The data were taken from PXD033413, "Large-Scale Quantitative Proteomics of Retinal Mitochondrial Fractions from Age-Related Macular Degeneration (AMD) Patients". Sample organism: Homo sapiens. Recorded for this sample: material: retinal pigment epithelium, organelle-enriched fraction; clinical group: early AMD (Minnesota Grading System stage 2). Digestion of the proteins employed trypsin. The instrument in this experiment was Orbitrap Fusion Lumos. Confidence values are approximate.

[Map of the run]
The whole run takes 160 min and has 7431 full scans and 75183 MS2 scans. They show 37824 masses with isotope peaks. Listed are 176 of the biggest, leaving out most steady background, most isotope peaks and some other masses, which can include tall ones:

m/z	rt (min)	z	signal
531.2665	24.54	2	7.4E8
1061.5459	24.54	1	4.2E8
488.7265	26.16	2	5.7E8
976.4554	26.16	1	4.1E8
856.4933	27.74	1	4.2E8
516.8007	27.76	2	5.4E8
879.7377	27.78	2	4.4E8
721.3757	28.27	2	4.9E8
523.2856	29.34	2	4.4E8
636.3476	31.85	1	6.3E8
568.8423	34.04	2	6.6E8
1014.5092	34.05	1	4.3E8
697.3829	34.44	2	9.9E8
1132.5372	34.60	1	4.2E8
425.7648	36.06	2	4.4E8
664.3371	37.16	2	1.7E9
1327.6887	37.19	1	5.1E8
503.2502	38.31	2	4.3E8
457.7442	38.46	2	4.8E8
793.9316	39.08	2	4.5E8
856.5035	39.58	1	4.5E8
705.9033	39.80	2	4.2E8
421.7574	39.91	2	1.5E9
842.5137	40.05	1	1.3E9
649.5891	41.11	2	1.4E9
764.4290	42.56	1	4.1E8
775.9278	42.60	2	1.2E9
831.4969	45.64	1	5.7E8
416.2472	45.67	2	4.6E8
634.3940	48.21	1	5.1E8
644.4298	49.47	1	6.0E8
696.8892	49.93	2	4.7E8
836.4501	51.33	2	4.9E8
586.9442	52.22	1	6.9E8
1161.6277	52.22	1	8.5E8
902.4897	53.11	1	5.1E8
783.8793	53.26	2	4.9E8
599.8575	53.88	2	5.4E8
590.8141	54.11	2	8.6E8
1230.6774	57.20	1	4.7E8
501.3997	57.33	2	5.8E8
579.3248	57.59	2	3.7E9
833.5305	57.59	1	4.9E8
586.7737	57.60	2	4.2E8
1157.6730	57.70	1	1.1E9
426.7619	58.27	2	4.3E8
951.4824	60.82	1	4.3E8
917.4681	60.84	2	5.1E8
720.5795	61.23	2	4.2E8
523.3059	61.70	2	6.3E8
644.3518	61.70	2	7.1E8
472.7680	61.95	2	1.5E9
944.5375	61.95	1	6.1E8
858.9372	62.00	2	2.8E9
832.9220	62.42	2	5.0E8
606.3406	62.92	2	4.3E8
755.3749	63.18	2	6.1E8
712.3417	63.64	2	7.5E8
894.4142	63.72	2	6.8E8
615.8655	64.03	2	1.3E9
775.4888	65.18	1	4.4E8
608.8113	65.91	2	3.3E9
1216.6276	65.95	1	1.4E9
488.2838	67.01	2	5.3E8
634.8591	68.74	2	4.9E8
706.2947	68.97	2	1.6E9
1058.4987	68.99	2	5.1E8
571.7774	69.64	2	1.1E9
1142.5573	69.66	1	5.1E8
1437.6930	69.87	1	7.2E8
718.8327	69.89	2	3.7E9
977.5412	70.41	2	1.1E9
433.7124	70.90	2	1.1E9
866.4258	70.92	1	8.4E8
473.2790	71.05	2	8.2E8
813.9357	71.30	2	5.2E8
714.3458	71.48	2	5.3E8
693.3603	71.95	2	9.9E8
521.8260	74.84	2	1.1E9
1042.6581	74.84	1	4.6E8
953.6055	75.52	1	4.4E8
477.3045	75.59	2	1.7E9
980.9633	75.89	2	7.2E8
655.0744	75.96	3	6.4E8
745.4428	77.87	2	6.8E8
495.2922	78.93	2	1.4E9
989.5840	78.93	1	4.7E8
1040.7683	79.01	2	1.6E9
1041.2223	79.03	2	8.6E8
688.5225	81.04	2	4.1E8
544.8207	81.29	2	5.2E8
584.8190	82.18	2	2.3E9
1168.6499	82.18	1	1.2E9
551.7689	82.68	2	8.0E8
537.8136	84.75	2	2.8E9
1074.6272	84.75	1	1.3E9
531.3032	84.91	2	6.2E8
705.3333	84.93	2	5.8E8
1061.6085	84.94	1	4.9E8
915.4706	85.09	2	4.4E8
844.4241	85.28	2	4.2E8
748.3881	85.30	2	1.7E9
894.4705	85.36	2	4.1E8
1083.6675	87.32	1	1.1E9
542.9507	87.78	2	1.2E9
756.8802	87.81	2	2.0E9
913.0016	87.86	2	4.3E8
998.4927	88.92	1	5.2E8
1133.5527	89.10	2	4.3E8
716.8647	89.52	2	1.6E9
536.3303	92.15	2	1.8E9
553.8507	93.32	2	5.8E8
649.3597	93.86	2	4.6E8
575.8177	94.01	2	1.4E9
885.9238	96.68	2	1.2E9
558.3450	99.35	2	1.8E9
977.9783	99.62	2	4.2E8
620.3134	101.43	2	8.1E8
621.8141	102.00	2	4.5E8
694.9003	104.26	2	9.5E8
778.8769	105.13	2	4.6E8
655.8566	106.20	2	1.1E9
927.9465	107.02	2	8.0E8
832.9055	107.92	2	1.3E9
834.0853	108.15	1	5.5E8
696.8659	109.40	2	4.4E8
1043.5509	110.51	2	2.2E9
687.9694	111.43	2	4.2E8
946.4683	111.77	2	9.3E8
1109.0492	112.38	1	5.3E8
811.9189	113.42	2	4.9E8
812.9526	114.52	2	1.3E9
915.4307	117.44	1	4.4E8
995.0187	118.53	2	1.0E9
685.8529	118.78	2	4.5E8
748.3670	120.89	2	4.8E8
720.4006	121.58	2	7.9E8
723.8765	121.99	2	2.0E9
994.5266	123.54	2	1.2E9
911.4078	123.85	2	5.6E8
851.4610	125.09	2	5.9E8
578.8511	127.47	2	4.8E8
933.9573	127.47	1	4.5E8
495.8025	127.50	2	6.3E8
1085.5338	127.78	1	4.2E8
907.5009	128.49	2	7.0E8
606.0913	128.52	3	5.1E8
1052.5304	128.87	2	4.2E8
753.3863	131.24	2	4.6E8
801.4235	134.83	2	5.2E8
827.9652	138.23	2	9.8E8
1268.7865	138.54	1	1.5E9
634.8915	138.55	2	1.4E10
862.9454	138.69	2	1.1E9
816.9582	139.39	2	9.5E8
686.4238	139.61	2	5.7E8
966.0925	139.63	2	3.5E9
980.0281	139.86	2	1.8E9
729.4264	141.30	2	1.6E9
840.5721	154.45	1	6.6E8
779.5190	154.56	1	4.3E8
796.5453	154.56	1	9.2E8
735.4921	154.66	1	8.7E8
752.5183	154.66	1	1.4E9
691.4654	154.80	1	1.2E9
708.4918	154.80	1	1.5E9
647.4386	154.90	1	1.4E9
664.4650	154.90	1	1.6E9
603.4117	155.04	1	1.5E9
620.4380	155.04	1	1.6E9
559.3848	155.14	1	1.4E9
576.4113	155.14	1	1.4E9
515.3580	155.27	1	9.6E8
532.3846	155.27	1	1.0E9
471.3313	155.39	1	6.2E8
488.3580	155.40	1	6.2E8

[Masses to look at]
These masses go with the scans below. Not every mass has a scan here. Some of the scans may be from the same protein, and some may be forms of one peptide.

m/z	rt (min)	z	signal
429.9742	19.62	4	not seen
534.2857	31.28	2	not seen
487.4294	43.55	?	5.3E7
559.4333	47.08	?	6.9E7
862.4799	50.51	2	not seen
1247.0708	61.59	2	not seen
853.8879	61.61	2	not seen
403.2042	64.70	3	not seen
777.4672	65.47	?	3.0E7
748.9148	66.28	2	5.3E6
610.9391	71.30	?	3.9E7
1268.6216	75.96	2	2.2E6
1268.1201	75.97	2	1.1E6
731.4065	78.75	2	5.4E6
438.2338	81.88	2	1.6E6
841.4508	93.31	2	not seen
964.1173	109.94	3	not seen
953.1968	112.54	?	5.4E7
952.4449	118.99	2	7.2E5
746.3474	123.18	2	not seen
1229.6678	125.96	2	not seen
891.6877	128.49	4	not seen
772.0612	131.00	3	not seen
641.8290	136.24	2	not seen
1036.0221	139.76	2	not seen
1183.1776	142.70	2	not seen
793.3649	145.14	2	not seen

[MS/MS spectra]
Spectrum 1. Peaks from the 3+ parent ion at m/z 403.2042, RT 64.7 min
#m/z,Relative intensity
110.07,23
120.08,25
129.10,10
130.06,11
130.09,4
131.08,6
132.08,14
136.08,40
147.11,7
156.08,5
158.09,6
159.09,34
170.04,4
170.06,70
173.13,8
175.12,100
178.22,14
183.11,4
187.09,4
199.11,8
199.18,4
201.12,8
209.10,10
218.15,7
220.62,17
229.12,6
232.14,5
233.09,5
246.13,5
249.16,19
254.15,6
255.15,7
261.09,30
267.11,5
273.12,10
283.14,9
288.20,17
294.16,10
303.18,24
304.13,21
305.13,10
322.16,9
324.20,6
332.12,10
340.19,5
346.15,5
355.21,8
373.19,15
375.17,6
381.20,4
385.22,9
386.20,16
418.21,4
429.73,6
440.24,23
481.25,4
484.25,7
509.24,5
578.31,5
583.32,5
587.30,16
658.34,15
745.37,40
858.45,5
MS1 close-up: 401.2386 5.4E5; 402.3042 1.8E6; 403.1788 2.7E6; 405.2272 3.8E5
Labelled peaks:
- y1 +R, 175.12
- y2 +G, 232.14
- y3 +A, 303.18
- y4 +H, 440.24
- y4 2+, 220.62
- y5 +F, 587.30
- y5 2+, 294.16
- y6 +A, 658.34
- y7 +S, 745.37
- y7 2+, 373.19
- y8 +L, 858.45
- y8 2+, 429.73
- y1-NH3, 158.09
- a2, 322.16
- internal LS-CO, 173.13
- internal LS-H2O, 183.11
- internal LS, 201.12
- internal HA, 209.10
- immonium H, 110.07
- immonium F, 120.08
- immonium Y, 136.08
- immonium W, 159.09
Leading candidate: WYLSAFHAGR
Conf.: 0.99
Source protein: Oxysterol-binding protein-related protein 9 (OSBPL9, Q96SU4)

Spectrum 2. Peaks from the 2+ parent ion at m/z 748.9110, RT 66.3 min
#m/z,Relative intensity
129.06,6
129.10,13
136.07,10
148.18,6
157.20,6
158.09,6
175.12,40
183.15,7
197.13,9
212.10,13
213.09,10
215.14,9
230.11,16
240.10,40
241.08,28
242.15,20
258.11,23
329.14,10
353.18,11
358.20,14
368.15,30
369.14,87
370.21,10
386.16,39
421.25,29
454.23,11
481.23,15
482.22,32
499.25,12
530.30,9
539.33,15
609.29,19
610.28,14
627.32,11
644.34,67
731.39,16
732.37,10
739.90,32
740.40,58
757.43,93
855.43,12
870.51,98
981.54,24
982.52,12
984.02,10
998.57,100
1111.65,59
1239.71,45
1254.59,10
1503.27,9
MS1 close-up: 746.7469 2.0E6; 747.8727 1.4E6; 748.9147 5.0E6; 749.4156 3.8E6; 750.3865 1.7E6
Labelled peaks:
- y1 +R, 175.12
- y4 +NQL, 530.30
- y5 +N, 644.34
- y6 +I, 757.43
- y7 +L, 870.51
- y8 +Q, 998.57
- y9 +L, 1111.65
- y10 +Q, 1239.71
- b2 +QE, 258.11
- b3 +Q, 386.16
- b4 +L, 499.25
- y1-NH3, 158.09
- y8-NH3, 981.54
- b2-H2O, 240.10
- b2-NH3, 241.08
- b3-H2O, 368.15
- b3-NH3, 369.14
- b4-H2O, 481.23
- b4-NH3, 482.22
- b5-H2O, 609.29
- b5-NH3, 610.28
- a2, 230.11
- p-H2O 2+, 739.90
- internal QL, 242.15
Leading candidate: QEQLQLINNQLR
Conf.: 0.99
Source protein: LIM and calponin homology domains-containing protein 1 (LIMCH1, Q9UPQ0)

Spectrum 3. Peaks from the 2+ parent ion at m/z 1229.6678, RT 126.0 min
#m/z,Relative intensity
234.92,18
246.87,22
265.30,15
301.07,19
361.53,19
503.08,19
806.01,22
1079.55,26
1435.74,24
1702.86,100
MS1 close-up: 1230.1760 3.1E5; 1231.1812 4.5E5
Labelled peaks:
- y10, 1079.55
- y14, 1435.74
- y17 +PVA, 1702.86
Leading candidate: GLVGTVTKPVAGALDFASETAQAVR
Conf.: 0.60
Source protein: Intermembrane lipid transfer protein VPS13D (VPS13D, Q5THJ4), if the peptide is right

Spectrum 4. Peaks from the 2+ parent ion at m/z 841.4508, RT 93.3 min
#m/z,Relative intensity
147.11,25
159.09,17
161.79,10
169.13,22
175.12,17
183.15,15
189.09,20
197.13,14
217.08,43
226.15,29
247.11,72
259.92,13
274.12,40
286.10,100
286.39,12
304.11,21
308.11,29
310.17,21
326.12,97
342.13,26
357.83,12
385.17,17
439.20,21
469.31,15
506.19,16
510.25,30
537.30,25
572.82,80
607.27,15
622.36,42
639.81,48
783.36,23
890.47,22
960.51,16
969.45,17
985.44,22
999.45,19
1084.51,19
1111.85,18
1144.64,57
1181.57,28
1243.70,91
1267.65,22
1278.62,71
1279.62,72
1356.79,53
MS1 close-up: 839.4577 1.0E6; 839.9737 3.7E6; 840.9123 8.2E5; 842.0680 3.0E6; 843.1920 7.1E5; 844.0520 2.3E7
Labelled peaks:
- y2 +C[Carbamidomethyl]F, 326.12
- y3 +I, 439.20
- b2 +KP, 226.15
- b9, 960.51
- b10 2+ +L, 537.30
- b11 +A, 1144.64
- b11 2+, 572.82
- b12 +V, 1243.70
- b12 2+, 622.36
- b13 +I, 1356.79
- y2-H2O, 308.11
- internal PED, 342.13
- internal PPAPED, 607.27
Leading candidate: KPKPPAPEDLAVIC[Carbamidomethyl]F
Conf.: 0.90
Source protein: Long-chain-fatty-acid--CoA ligase 1 (ACSL1, P33121)

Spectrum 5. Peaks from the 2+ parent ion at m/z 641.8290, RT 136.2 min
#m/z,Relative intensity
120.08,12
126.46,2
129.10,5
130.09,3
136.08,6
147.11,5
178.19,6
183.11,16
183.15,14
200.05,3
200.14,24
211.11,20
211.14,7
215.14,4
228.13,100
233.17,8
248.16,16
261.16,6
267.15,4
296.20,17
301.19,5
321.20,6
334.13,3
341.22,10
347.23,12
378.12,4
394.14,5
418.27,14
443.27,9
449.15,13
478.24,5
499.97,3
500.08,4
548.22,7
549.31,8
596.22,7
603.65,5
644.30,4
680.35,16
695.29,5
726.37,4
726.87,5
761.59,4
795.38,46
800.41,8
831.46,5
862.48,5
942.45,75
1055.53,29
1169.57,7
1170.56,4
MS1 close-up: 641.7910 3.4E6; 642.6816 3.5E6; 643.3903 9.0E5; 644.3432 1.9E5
Labelled peaks:
- y1 +K, 147.11
- y2 +T, 248.16
- y3 +V, 347.23
- y4 +A, 418.27
- y5 +M, 549.31
- y6 +M, 680.35
- y7 +D, 795.38
- y8 +F, 942.45
- y9 +I, 1055.53
- y10 +N, 1169.57
- b2 +LN, 228.13
- b3 +I, 341.22
- y1-H2O, 129.10
- y1-NH3, 130.09
- b2-NH3, 211.11
- a2, 200.14
- internal IF-CO, 233.17
- internal IF, 261.16
- internal MMA, 334.13
- internal DMM, 378.12
- internal FDM, 394.14
- internal DMMA, 449.15
- immonium F, 120.08
Leading candidate: LNIFDMMAVTK
Conf.: 0.99
Source protein: Small ribosomal subunit protein mS31 (MRPS31, Q92665)

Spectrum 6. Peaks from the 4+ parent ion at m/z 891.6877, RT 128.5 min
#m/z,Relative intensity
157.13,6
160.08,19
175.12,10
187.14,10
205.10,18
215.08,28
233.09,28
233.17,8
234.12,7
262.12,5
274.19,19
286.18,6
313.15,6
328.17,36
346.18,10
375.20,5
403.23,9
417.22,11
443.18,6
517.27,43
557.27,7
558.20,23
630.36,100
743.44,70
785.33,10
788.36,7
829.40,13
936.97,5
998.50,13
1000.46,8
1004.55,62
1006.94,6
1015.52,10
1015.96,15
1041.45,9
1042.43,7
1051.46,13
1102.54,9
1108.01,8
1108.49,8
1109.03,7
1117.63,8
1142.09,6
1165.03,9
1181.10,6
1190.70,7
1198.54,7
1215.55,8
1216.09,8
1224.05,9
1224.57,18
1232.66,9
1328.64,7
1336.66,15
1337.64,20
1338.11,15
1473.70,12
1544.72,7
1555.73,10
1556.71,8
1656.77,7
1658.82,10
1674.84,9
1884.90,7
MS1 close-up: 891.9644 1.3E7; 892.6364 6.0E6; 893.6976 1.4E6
Labelled peaks:
- y1 +R, 175.12
- y2 +V, 274.19
- y3 +E, 403.23
- y4 +N, 517.27
- y5 +L, 630.36
- y6 +I, 743.44
- y8 +NF, 1004.55
- y9 +I, 1117.63
- y10 +D, 1232.66
- y14, 1674.84
- y23 2+, 1336.66
- b2 +MT, 233.09
- b3 +I, 346.18
- b4 +A, 417.22
- b23 2+, 1224.05
- y12-NH3, 1473.70
- y14-NH3 2+, 829.40
- b2-H2O, 215.08
- b3-H2O, 328.17
- b6-H2O, 557.27
- a2, 205.10
- internal NF-CO, 234.12
- internal NF, 262.12
- internal TIA, 286.18
- internal INF, 375.20
- internal PSEED, 558.20
Leading candidate: MTIAGTTDTPTDVTHHPIPSEEDINFILNEVR
Conf.: 0.90
Source protein: Glycerol-3-phosphate dehydrogenase, mitochondrial (GPD2, P43304)

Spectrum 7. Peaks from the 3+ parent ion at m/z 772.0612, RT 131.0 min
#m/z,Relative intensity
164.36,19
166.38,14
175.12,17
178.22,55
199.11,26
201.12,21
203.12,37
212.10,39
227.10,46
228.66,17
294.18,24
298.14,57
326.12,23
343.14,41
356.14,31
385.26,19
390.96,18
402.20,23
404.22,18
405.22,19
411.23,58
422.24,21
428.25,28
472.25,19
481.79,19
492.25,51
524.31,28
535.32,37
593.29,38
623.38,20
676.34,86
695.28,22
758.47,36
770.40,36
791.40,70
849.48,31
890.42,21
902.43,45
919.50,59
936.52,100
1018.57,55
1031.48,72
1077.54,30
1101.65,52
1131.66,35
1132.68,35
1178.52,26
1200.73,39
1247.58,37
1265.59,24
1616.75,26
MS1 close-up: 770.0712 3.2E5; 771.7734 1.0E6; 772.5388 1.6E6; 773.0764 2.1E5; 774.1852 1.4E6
Labelled peaks:
- y2 +FK, 294.18
- y3 +Q, 422.24
- y4 +I, 535.32
- y7 +SNI, 849.48
- y8 +S, 936.52
- b4, 472.25
- b6 +GF, 676.34
- b8 +PE, 902.43
- b9 +E, 1031.48
- b10 +F, 1178.52
- b11 +S, 1265.59
- b16 2+, 890.42
- y3-NH3, 405.22
- y8-NH3, 919.50
- b11-H2O, 1247.58
- internal SNII, 428.25
Leading candidate: SRLDGFPEEFSISSNIIQFK
Conf.: 0.99
Source protein: BTB/POZ domain-containing protein KCTD4 (KCTD4, Q8WVF5)

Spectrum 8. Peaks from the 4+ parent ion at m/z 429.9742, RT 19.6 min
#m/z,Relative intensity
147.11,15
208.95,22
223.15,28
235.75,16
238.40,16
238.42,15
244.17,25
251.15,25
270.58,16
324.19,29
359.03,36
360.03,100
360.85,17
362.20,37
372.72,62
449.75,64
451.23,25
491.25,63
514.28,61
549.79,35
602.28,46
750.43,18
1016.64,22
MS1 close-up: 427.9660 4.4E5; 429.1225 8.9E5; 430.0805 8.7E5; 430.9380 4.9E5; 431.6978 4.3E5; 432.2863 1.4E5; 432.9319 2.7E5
Labelled peaks:
- y1 +K, 147.11
- y4 +GSA, 362.20
- y5 +E, 491.25
- b6 2+, 324.19
- b7 2+ +P, 372.72
- b9 2+ +PG, 449.75
- b10 2+ +E, 514.28
- b11 2+ +A, 549.79
- y6-NH3, 602.28
Leading candidate: KRHPAGPPGEAQEGSAK
Conf.: 0.99
Source protein: LLGL scribble cell polarity complex component 2 (LLGL2, Q6P1M3)

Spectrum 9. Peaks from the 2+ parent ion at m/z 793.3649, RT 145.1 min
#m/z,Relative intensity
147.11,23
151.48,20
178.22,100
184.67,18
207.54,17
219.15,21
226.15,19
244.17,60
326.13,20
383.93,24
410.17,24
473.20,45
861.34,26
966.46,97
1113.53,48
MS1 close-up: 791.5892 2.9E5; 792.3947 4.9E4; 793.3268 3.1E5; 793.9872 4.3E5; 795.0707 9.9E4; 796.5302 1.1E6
Labelled peaks:
- y1 +K, 147.11
- y2 +P, 244.17
- y8, 966.46
- y9 +F, 1113.53
- b3 +[Gln->pyro-Glu]-QDV, 326.13
- b4 +F, 473.20
- y2-H2O, 226.15
Leading candidate: [Gln->pyro-Glu]-QDVFFDMEAYLPK
Conf.: 0.90
Source protein: Transmembrane protein 120B (TMEM120B, A0PK00)

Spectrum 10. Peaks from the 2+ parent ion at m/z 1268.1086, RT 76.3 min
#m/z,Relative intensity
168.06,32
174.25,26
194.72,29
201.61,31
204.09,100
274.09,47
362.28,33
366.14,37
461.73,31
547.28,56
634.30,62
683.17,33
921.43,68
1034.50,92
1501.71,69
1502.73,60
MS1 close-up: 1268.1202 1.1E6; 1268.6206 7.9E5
Labelled peaks:
- y5, 547.28
- y6 +S, 634.30
- y14, 1501.71
- b8, 921.43
- b9 +L, 1034.50
Leading candidate: MPEANQLHLPNLNSQVDSPSSEK
Conf.: 0.60
Source protein: LIM and calponin homology domains-containing protein 1 (LIMCH1, Q9UPQ0), if the peptide is right

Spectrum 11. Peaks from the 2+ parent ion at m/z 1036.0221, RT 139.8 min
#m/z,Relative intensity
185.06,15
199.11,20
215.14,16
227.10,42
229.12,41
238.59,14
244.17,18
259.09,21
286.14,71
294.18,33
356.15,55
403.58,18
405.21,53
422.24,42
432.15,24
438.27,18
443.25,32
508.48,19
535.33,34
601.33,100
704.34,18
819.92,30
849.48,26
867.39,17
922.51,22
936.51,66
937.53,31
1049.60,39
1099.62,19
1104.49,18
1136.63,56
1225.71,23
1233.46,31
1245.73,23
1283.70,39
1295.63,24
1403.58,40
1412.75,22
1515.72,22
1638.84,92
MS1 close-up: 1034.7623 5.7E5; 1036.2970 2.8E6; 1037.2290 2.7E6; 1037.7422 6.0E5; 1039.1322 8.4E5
Compared with scan 7, the neutral mass is about 243.13 Da lighter. Shared peaks include that scan's y2, y3, y4, y7 and y8. Moved by the same mass: that scan's b4 to 229.12 (b2 here).
Labelled peaks:
- y2 +FK, 294.18
- y3 +Q, 422.24
- y4 +I, 535.33
- y7 +SNI, 849.48
- y8 +S, 936.51
- y9 +I, 1049.60
- y10 +S, 1136.63
- y11 +F, 1283.70
- y12 +E, 1412.75
- y14 +PE, 1638.84
- y14 2+, 819.92
- b2 +LD, 229.12
- b3 +G, 286.14
- y3-NH3, 405.21
- internal PE-CO, 199.11
- internal PE, 227.10
- internal EE, 259.09
- internal PEE, 356.15
Leading candidate: LDGFPEEFSISSNIIQFK
Conf.: 0.99
Source protein: BTB/POZ domain-containing protein KCTD4 (KCTD4, Q8WVF5)

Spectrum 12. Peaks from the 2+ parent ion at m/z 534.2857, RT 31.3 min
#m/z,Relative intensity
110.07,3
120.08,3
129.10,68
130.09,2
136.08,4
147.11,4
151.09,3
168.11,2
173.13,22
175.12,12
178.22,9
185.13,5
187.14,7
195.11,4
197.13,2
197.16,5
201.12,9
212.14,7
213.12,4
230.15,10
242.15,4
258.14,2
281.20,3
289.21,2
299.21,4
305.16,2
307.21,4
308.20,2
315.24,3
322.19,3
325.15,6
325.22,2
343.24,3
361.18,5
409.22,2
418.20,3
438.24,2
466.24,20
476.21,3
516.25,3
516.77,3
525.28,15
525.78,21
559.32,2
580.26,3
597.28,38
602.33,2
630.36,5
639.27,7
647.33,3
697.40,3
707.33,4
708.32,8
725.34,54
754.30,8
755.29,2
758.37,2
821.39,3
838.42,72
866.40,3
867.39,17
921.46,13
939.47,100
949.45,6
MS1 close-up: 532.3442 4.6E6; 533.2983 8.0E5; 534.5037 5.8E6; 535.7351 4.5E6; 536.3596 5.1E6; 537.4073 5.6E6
Labelled peaks:
- y1 +R, 175.12
- y2 +F, 322.19
- y3 +S, 409.22
- y4 +G, 466.24
- y5 +M, 597.28
- y6 +Q, 725.34
- y7 +I, 838.42
- y8 +T, 939.47
- b2 +KT, 230.15
- b3 +I, 343.24
- b5 +QM, 602.33
- y2-NH3, 305.16
- y5-NH3, 580.26
- y6-H2O, 707.33
- y6-NH3, 708.32
- y7-NH3, 821.39
- y8-H2O, 921.46
- b2-H2O, 212.14
- b2-NH3, 213.12
- b3-H2O, 325.22
- a3, 315.24
- p-H2O 2+, 525.28
- p-NH3 2+, 525.78
- internal IQ, 242.15
- immonium F, 120.08
Leading candidate: KTIQMGSFR
Conf.: 0.99
Source protein: Protein canopy homolog 2 (CNPY2, Q9Y2B0)

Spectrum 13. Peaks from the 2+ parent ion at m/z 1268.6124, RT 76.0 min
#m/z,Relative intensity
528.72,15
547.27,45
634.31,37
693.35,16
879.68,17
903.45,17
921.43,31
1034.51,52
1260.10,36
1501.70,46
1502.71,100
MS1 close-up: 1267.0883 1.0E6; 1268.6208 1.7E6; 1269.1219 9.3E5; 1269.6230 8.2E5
Labelled peaks:
- y5, 547.27
- y6 +S, 634.31
- y14, 1501.70
- b8, 921.43
- b9 +L, 1034.51
- y14 13C, 1502.71
Leading candidate: MPEANQLHLPNLNSQVDSPSSEK as its M+1 isotope
Conf.: 0.60
Source protein: LIM and calponin homology domains-containing protein 1 (LIMCH1, Q9UPQ0), if the peptide is right

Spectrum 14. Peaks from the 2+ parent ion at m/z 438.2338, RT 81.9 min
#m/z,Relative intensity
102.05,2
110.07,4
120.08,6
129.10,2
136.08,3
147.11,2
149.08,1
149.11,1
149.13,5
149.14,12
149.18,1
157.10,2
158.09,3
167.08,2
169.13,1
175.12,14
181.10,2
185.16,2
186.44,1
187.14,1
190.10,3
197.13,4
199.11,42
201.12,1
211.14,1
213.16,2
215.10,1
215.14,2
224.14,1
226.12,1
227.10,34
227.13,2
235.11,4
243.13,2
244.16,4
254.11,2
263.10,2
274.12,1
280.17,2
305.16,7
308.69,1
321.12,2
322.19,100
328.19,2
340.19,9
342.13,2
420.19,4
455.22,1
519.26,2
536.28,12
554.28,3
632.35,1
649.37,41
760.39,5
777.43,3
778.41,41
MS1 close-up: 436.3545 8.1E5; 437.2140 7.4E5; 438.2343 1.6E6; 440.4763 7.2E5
Labelled peaks:
- y1 +R, 175.12
- y2 +F, 322.19
- y4 +VD, 536.28
- y5 +L, 649.37
- y6 +E, 778.41
- b2 +PE, 227.10
- b3 +L, 340.19
- b5 +VD, 554.28
- y1-NH3, 158.09
- y2-NH3, 305.16
- y3-NH3, 420.19
- y4-NH3, 519.26
- y6-H2O, 760.39
- a2, 199.11
- internal LV-CO, 185.16
- internal LV, 213.16
- internal VD, 215.10
- internal EL-CO, 215.14
- internal DF-CO, 235.11
- internal EL, 243.13
- internal DF, 263.10
- internal LVD, 328.19
- immonium E, 102.05
- immonium F, 120.08
Leading candidate: PELVDFR
Conf.: 0.98
Source protein: Long-chain-fatty-acid--CoA ligase 1 (ACSL1, P33121)

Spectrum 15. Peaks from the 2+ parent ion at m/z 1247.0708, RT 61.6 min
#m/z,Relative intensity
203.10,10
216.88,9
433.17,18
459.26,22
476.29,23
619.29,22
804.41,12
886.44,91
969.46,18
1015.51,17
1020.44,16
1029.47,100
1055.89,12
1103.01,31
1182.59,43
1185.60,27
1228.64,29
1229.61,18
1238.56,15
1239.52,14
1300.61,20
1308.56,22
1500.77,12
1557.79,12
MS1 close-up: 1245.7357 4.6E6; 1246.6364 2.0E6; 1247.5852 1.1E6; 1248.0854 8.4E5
Labelled peaks:
- y5, 459.26
- y6 +C[Carbamidomethyl], 619.29
- y9 +PGL, 886.44
- y12 +GLE, 1185.60
- y13 +D, 1300.61
- y22 2+, 1103.01
- b12, 1308.56
- p-NH3 2+, 1238.56
- internal PGYD, 433.17
Leading candidate: C[Carbamidomethyl]KPGYDSQGSLDGLEPGLC[Carbamidomethyl]GPGTK
Conf.: 0.90
Source protein: Interphotoreceptor matrix proteoglycan 1 (IMPG1, Q17R60)

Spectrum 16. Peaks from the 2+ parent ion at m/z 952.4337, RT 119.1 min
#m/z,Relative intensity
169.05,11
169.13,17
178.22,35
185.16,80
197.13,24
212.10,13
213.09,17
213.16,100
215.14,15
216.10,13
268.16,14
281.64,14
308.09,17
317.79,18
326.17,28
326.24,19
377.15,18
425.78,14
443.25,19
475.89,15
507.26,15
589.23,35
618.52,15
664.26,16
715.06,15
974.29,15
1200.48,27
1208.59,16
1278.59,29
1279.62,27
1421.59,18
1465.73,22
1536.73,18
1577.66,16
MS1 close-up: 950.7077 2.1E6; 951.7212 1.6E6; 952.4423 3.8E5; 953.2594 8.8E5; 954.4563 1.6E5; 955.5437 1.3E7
Labelled peaks: nothing assigned
Leading candidate: no reliable match

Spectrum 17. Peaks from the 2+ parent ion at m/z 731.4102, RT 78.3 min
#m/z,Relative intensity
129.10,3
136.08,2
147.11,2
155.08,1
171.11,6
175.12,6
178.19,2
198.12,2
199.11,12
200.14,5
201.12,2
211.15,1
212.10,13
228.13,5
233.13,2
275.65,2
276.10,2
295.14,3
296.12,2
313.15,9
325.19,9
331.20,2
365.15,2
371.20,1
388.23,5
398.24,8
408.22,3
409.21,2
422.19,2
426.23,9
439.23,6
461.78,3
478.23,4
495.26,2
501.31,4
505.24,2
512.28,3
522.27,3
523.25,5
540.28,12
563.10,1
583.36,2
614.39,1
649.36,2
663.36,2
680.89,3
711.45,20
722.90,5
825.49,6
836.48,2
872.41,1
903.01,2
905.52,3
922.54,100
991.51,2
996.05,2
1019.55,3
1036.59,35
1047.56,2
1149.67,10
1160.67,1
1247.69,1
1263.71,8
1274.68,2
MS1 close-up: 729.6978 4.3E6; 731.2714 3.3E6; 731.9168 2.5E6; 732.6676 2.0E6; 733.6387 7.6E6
Labelled peaks:
- y1 +R, 175.12
- y3 +NV, 388.23
- y4 +I, 501.31
- y5 +L, 614.39
- y6 +P, 711.45
- y7 +N, 825.49
- y8 +P, 922.54
- y8 2+, 461.78
- y9 +N, 1036.59
- y10 +L, 1149.67
- y11 +N, 1263.71
- y12 2+ +P, 680.89
- b2 +TP, 199.11
- b3 +N, 313.15
- b4 +L, 426.23
- b5 +N, 540.28
- y3-NH3, 371.20
- y8-NH3, 905.52
- b3-H2O, 295.14
- b3-NH3, 296.12
- b4-H2O, 408.22
- b5-H2O, 522.27
- b5-NH3, 523.25
- a2, 171.11
- a4, 398.24
- a5, 512.28
- p-NH3 2+, 722.90
- internal NL-CO, 200.14
- internal PN, 212.10
- internal NL, 228.13
- internal PNL, 325.19
- internal PNLN, 439.23
- internal PNPLIN, 649.36
Leading candidate: TPNLNPNPLINVR
Conf.: 0.99
Source protein: Membralin (TMEM259, Q4ZIN3)

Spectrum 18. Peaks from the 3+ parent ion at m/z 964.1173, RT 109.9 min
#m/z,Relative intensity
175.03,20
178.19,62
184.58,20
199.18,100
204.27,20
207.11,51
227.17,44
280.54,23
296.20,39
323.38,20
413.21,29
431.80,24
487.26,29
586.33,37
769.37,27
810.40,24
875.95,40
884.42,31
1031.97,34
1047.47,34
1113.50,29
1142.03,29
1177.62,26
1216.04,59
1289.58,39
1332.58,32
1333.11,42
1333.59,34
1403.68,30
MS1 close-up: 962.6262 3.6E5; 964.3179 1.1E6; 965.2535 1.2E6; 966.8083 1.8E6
Labelled peaks:
- y3 +HEK, 413.21
- y3 2+, 207.11
- y6 +ENL, 769.37
- y7 +D, 884.42
- y8 +Y, 1047.47
- y11 +VEK, 1403.68
- y17 2+, 1031.97
- y18 2+ +Y, 1113.50
- y19 2+ +G, 1142.03
- y22 2+ +SFF, 1332.58
- b2 +LL, 227.17
- b3-H2O, 296.20
- a2, 199.18
Leading candidate: LLSFFGYDQAESEVEKYDENLHEK
Conf.: 0.90
Source protein: Intermembrane lipid transfer protein VPS13D (VPS13D, Q5THJ4)

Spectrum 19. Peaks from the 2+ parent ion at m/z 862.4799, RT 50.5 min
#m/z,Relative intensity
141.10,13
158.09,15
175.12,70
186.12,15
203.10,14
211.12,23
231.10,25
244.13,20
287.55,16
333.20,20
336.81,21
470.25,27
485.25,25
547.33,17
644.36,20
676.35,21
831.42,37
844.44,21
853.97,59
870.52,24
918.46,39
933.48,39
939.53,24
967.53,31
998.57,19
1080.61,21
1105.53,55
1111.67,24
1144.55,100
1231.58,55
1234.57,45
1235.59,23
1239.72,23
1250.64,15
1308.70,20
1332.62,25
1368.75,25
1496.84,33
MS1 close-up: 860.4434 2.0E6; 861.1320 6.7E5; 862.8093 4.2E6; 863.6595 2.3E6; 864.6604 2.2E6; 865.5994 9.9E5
Relative to scan 2, the neutral mass is about 227.14 Da heavier. Recurring here: scan 2's y1, y5, y7, y8, y9 and y10. Moved by the same mass: scan 2's b2 to 485.25 (b4 here).
Labelled peaks:
- y1 +R, 175.12
- y5, 644.36
- y7 +LI, 870.52
- y8 +Q, 998.57
- y9 +L, 1111.67
- y10 +Q, 1239.72
- y11 +E, 1368.75
- y12 +Q, 1496.84
- b4, 485.25
- b8, 967.53
- b9 +I, 1080.61
- b11 +NN, 1308.70
- y1-NH3, 158.09
- b2-NH3, 211.12
- a8, 939.53
- p-NH3 2+, 853.97
Leading candidate: ARQEQLQLINNQLR
Conf.: 0.99
Source protein: LIM and calponin homology domains-containing protein 1 (LIMCH1, Q9UPQ0)
Looks chimeric with: TGFSTSPESPYTHWK (2+), giving y3 470.25, y6 831.42, y9 1144.55, y10 1231.58, y11 1332.62

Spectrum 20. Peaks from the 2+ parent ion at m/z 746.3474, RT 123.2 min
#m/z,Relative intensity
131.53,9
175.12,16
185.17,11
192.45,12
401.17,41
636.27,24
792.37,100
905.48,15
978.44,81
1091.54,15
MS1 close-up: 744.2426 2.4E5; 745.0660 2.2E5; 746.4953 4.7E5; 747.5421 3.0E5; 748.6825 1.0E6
Labelled peaks:
- y1 +R, 175.12
- y5, 636.27
- y7 +GV, 792.37
- y8 +W, 978.44
- y9 +L, 1091.54
- b4, 401.17
Leading candidate: DGLDLWGVVSC[Carbamidomethyl]DR
Conf.: 0.90
Source protein: Probable cation-transporting ATPase 13A4 (ATP13A4, Q4VNC1)

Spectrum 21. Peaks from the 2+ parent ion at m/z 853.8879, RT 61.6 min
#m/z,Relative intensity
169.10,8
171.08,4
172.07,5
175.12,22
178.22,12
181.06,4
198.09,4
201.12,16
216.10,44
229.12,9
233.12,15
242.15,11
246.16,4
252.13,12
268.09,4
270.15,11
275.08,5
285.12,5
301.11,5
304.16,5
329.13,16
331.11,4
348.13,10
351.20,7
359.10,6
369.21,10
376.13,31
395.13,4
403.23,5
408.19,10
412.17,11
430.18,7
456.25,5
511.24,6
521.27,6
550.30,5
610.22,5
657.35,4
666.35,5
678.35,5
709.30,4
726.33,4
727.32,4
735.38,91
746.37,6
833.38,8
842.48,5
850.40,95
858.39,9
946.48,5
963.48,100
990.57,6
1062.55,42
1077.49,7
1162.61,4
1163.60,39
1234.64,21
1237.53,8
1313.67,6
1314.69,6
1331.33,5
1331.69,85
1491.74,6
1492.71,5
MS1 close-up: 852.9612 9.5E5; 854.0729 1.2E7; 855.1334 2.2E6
Labelled peaks:
- y3 +C[Carbamidomethyl]TK, 408.19
- y4 +I, 521.27
- y9, 1077.49
- y10 +C[Carbamidomethyl], 1237.53
- b2 +DI, 229.12
- b6-H2O, 726.33
- a2, 201.12
Leading candidate: DILQC[Carbamidomethyl]NPDTEIC[Carbamidomethyl]TK
Conf.: 0.90
Source protein: Kinase D-interacting substrate of 220 kDa (KIDINS220, Q9ULH0)

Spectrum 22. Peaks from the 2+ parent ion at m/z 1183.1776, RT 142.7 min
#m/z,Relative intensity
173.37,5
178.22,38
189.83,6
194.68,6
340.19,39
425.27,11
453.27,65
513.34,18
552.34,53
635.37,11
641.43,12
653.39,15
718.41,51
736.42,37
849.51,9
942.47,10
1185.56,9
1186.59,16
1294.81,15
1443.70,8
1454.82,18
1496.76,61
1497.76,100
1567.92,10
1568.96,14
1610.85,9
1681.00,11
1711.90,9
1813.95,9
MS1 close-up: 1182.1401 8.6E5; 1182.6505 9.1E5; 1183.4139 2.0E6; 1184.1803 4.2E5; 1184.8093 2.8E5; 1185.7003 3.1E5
Labelled peaks:
- y5, 513.34
- y6 +K, 641.43
- y12, 1294.81
- y13 +C[Carbamidomethyl], 1454.82
- y14 +L, 1567.92
- y15 +L, 1681.00
Leading candidate: TGLENGILLC[Carbamidomethyl]ELLNAIKPGLVK
Conf.: 0.90
Source protein: LIM and calponin homology domains-containing protein 1 (LIMCH1, Q9UPQ0)

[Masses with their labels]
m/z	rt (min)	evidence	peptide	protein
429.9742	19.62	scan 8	KRHPAGPPGEAQEGSAK	LLGL2
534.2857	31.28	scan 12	KTIQMGSFR	CNPY2
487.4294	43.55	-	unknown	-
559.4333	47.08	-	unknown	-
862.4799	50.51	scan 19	ARQEQLQLINNQLR	LIMCH1
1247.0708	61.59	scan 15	C[Carbamidomethyl]KPGYDSQGSLDGLEPGLC[Carbamidomethyl]GPGTK	IMPG1
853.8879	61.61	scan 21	DILQC[Carbamidomethyl]NPDTEIC[Carbamidomethyl]TK	KIDINS220
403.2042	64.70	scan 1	WYLSAFHAGR	OSBPL9
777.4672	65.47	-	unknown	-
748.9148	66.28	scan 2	QEQLQLINNQLR	LIMCH1
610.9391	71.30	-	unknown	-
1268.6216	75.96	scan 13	MPEANQLHLPNLNSQVDSPSSEK as its M+1 isotope (uncertain)	LIMCH1, if the peptide is right
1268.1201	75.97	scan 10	MPEANQLHLPNLNSQVDSPSSEK (uncertain)	LIMCH1, if the peptide is right
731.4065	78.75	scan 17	TPNLNPNPLINVR	TMEM259
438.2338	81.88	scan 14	PELVDFR	ACSL1
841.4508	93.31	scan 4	KPKPPAPEDLAVIC[Carbamidomethyl]F	ACSL1
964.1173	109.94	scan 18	LLSFFGYDQAESEVEKYDENLHEK	VPS13D
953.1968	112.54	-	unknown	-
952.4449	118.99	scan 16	unknown	-
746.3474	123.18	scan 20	DGLDLWGVVSC[Carbamidomethyl]DR	ATP13A4
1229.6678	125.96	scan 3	GLVGTVTKPVAGALDFASETAQAVR (uncertain)	VPS13D, if the peptide is right
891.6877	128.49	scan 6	MTIAGTTDTPTDVTHHPIPSEEDINFILNEVR	GPD2
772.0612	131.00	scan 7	SRLDGFPEEFSISSNIIQFK	KCTD4
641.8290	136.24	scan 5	LNIFDMMAVTK	MRPS31
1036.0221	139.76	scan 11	LDGFPEEFSISSNIIQFK	KCTD4
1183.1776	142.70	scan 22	TGLENGILLC[Carbamidomethyl]ELLNAIKPGLVK	LIMCH1
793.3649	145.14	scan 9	[Gln->pyro-Glu]-QDVFFDMEAYLPK	TMEM120B

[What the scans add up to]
- Scans 2, 19 and 22: 3 peptides of LIM and calponin homology domains-containing protein 1 (LIMCH1, Q9UPQ0). These scans cover residues 46-67 and 345-358 of its 1083 residues. Scans 10 and 13 may belong here too.
- Scans 4 and 14: 2 peptides of Long-chain-fatty-acid--CoA ligase 1 (ACSL1, P33121). These scans cover residues 13-19 and 261-275 of its 698 residues.
- Scans 7 and 11: 2 peptides of BTB/POZ domain-containing protein KCTD4 (KCTD4, Q8WVF5). These scans cover residues 178-197 of its 259 residues.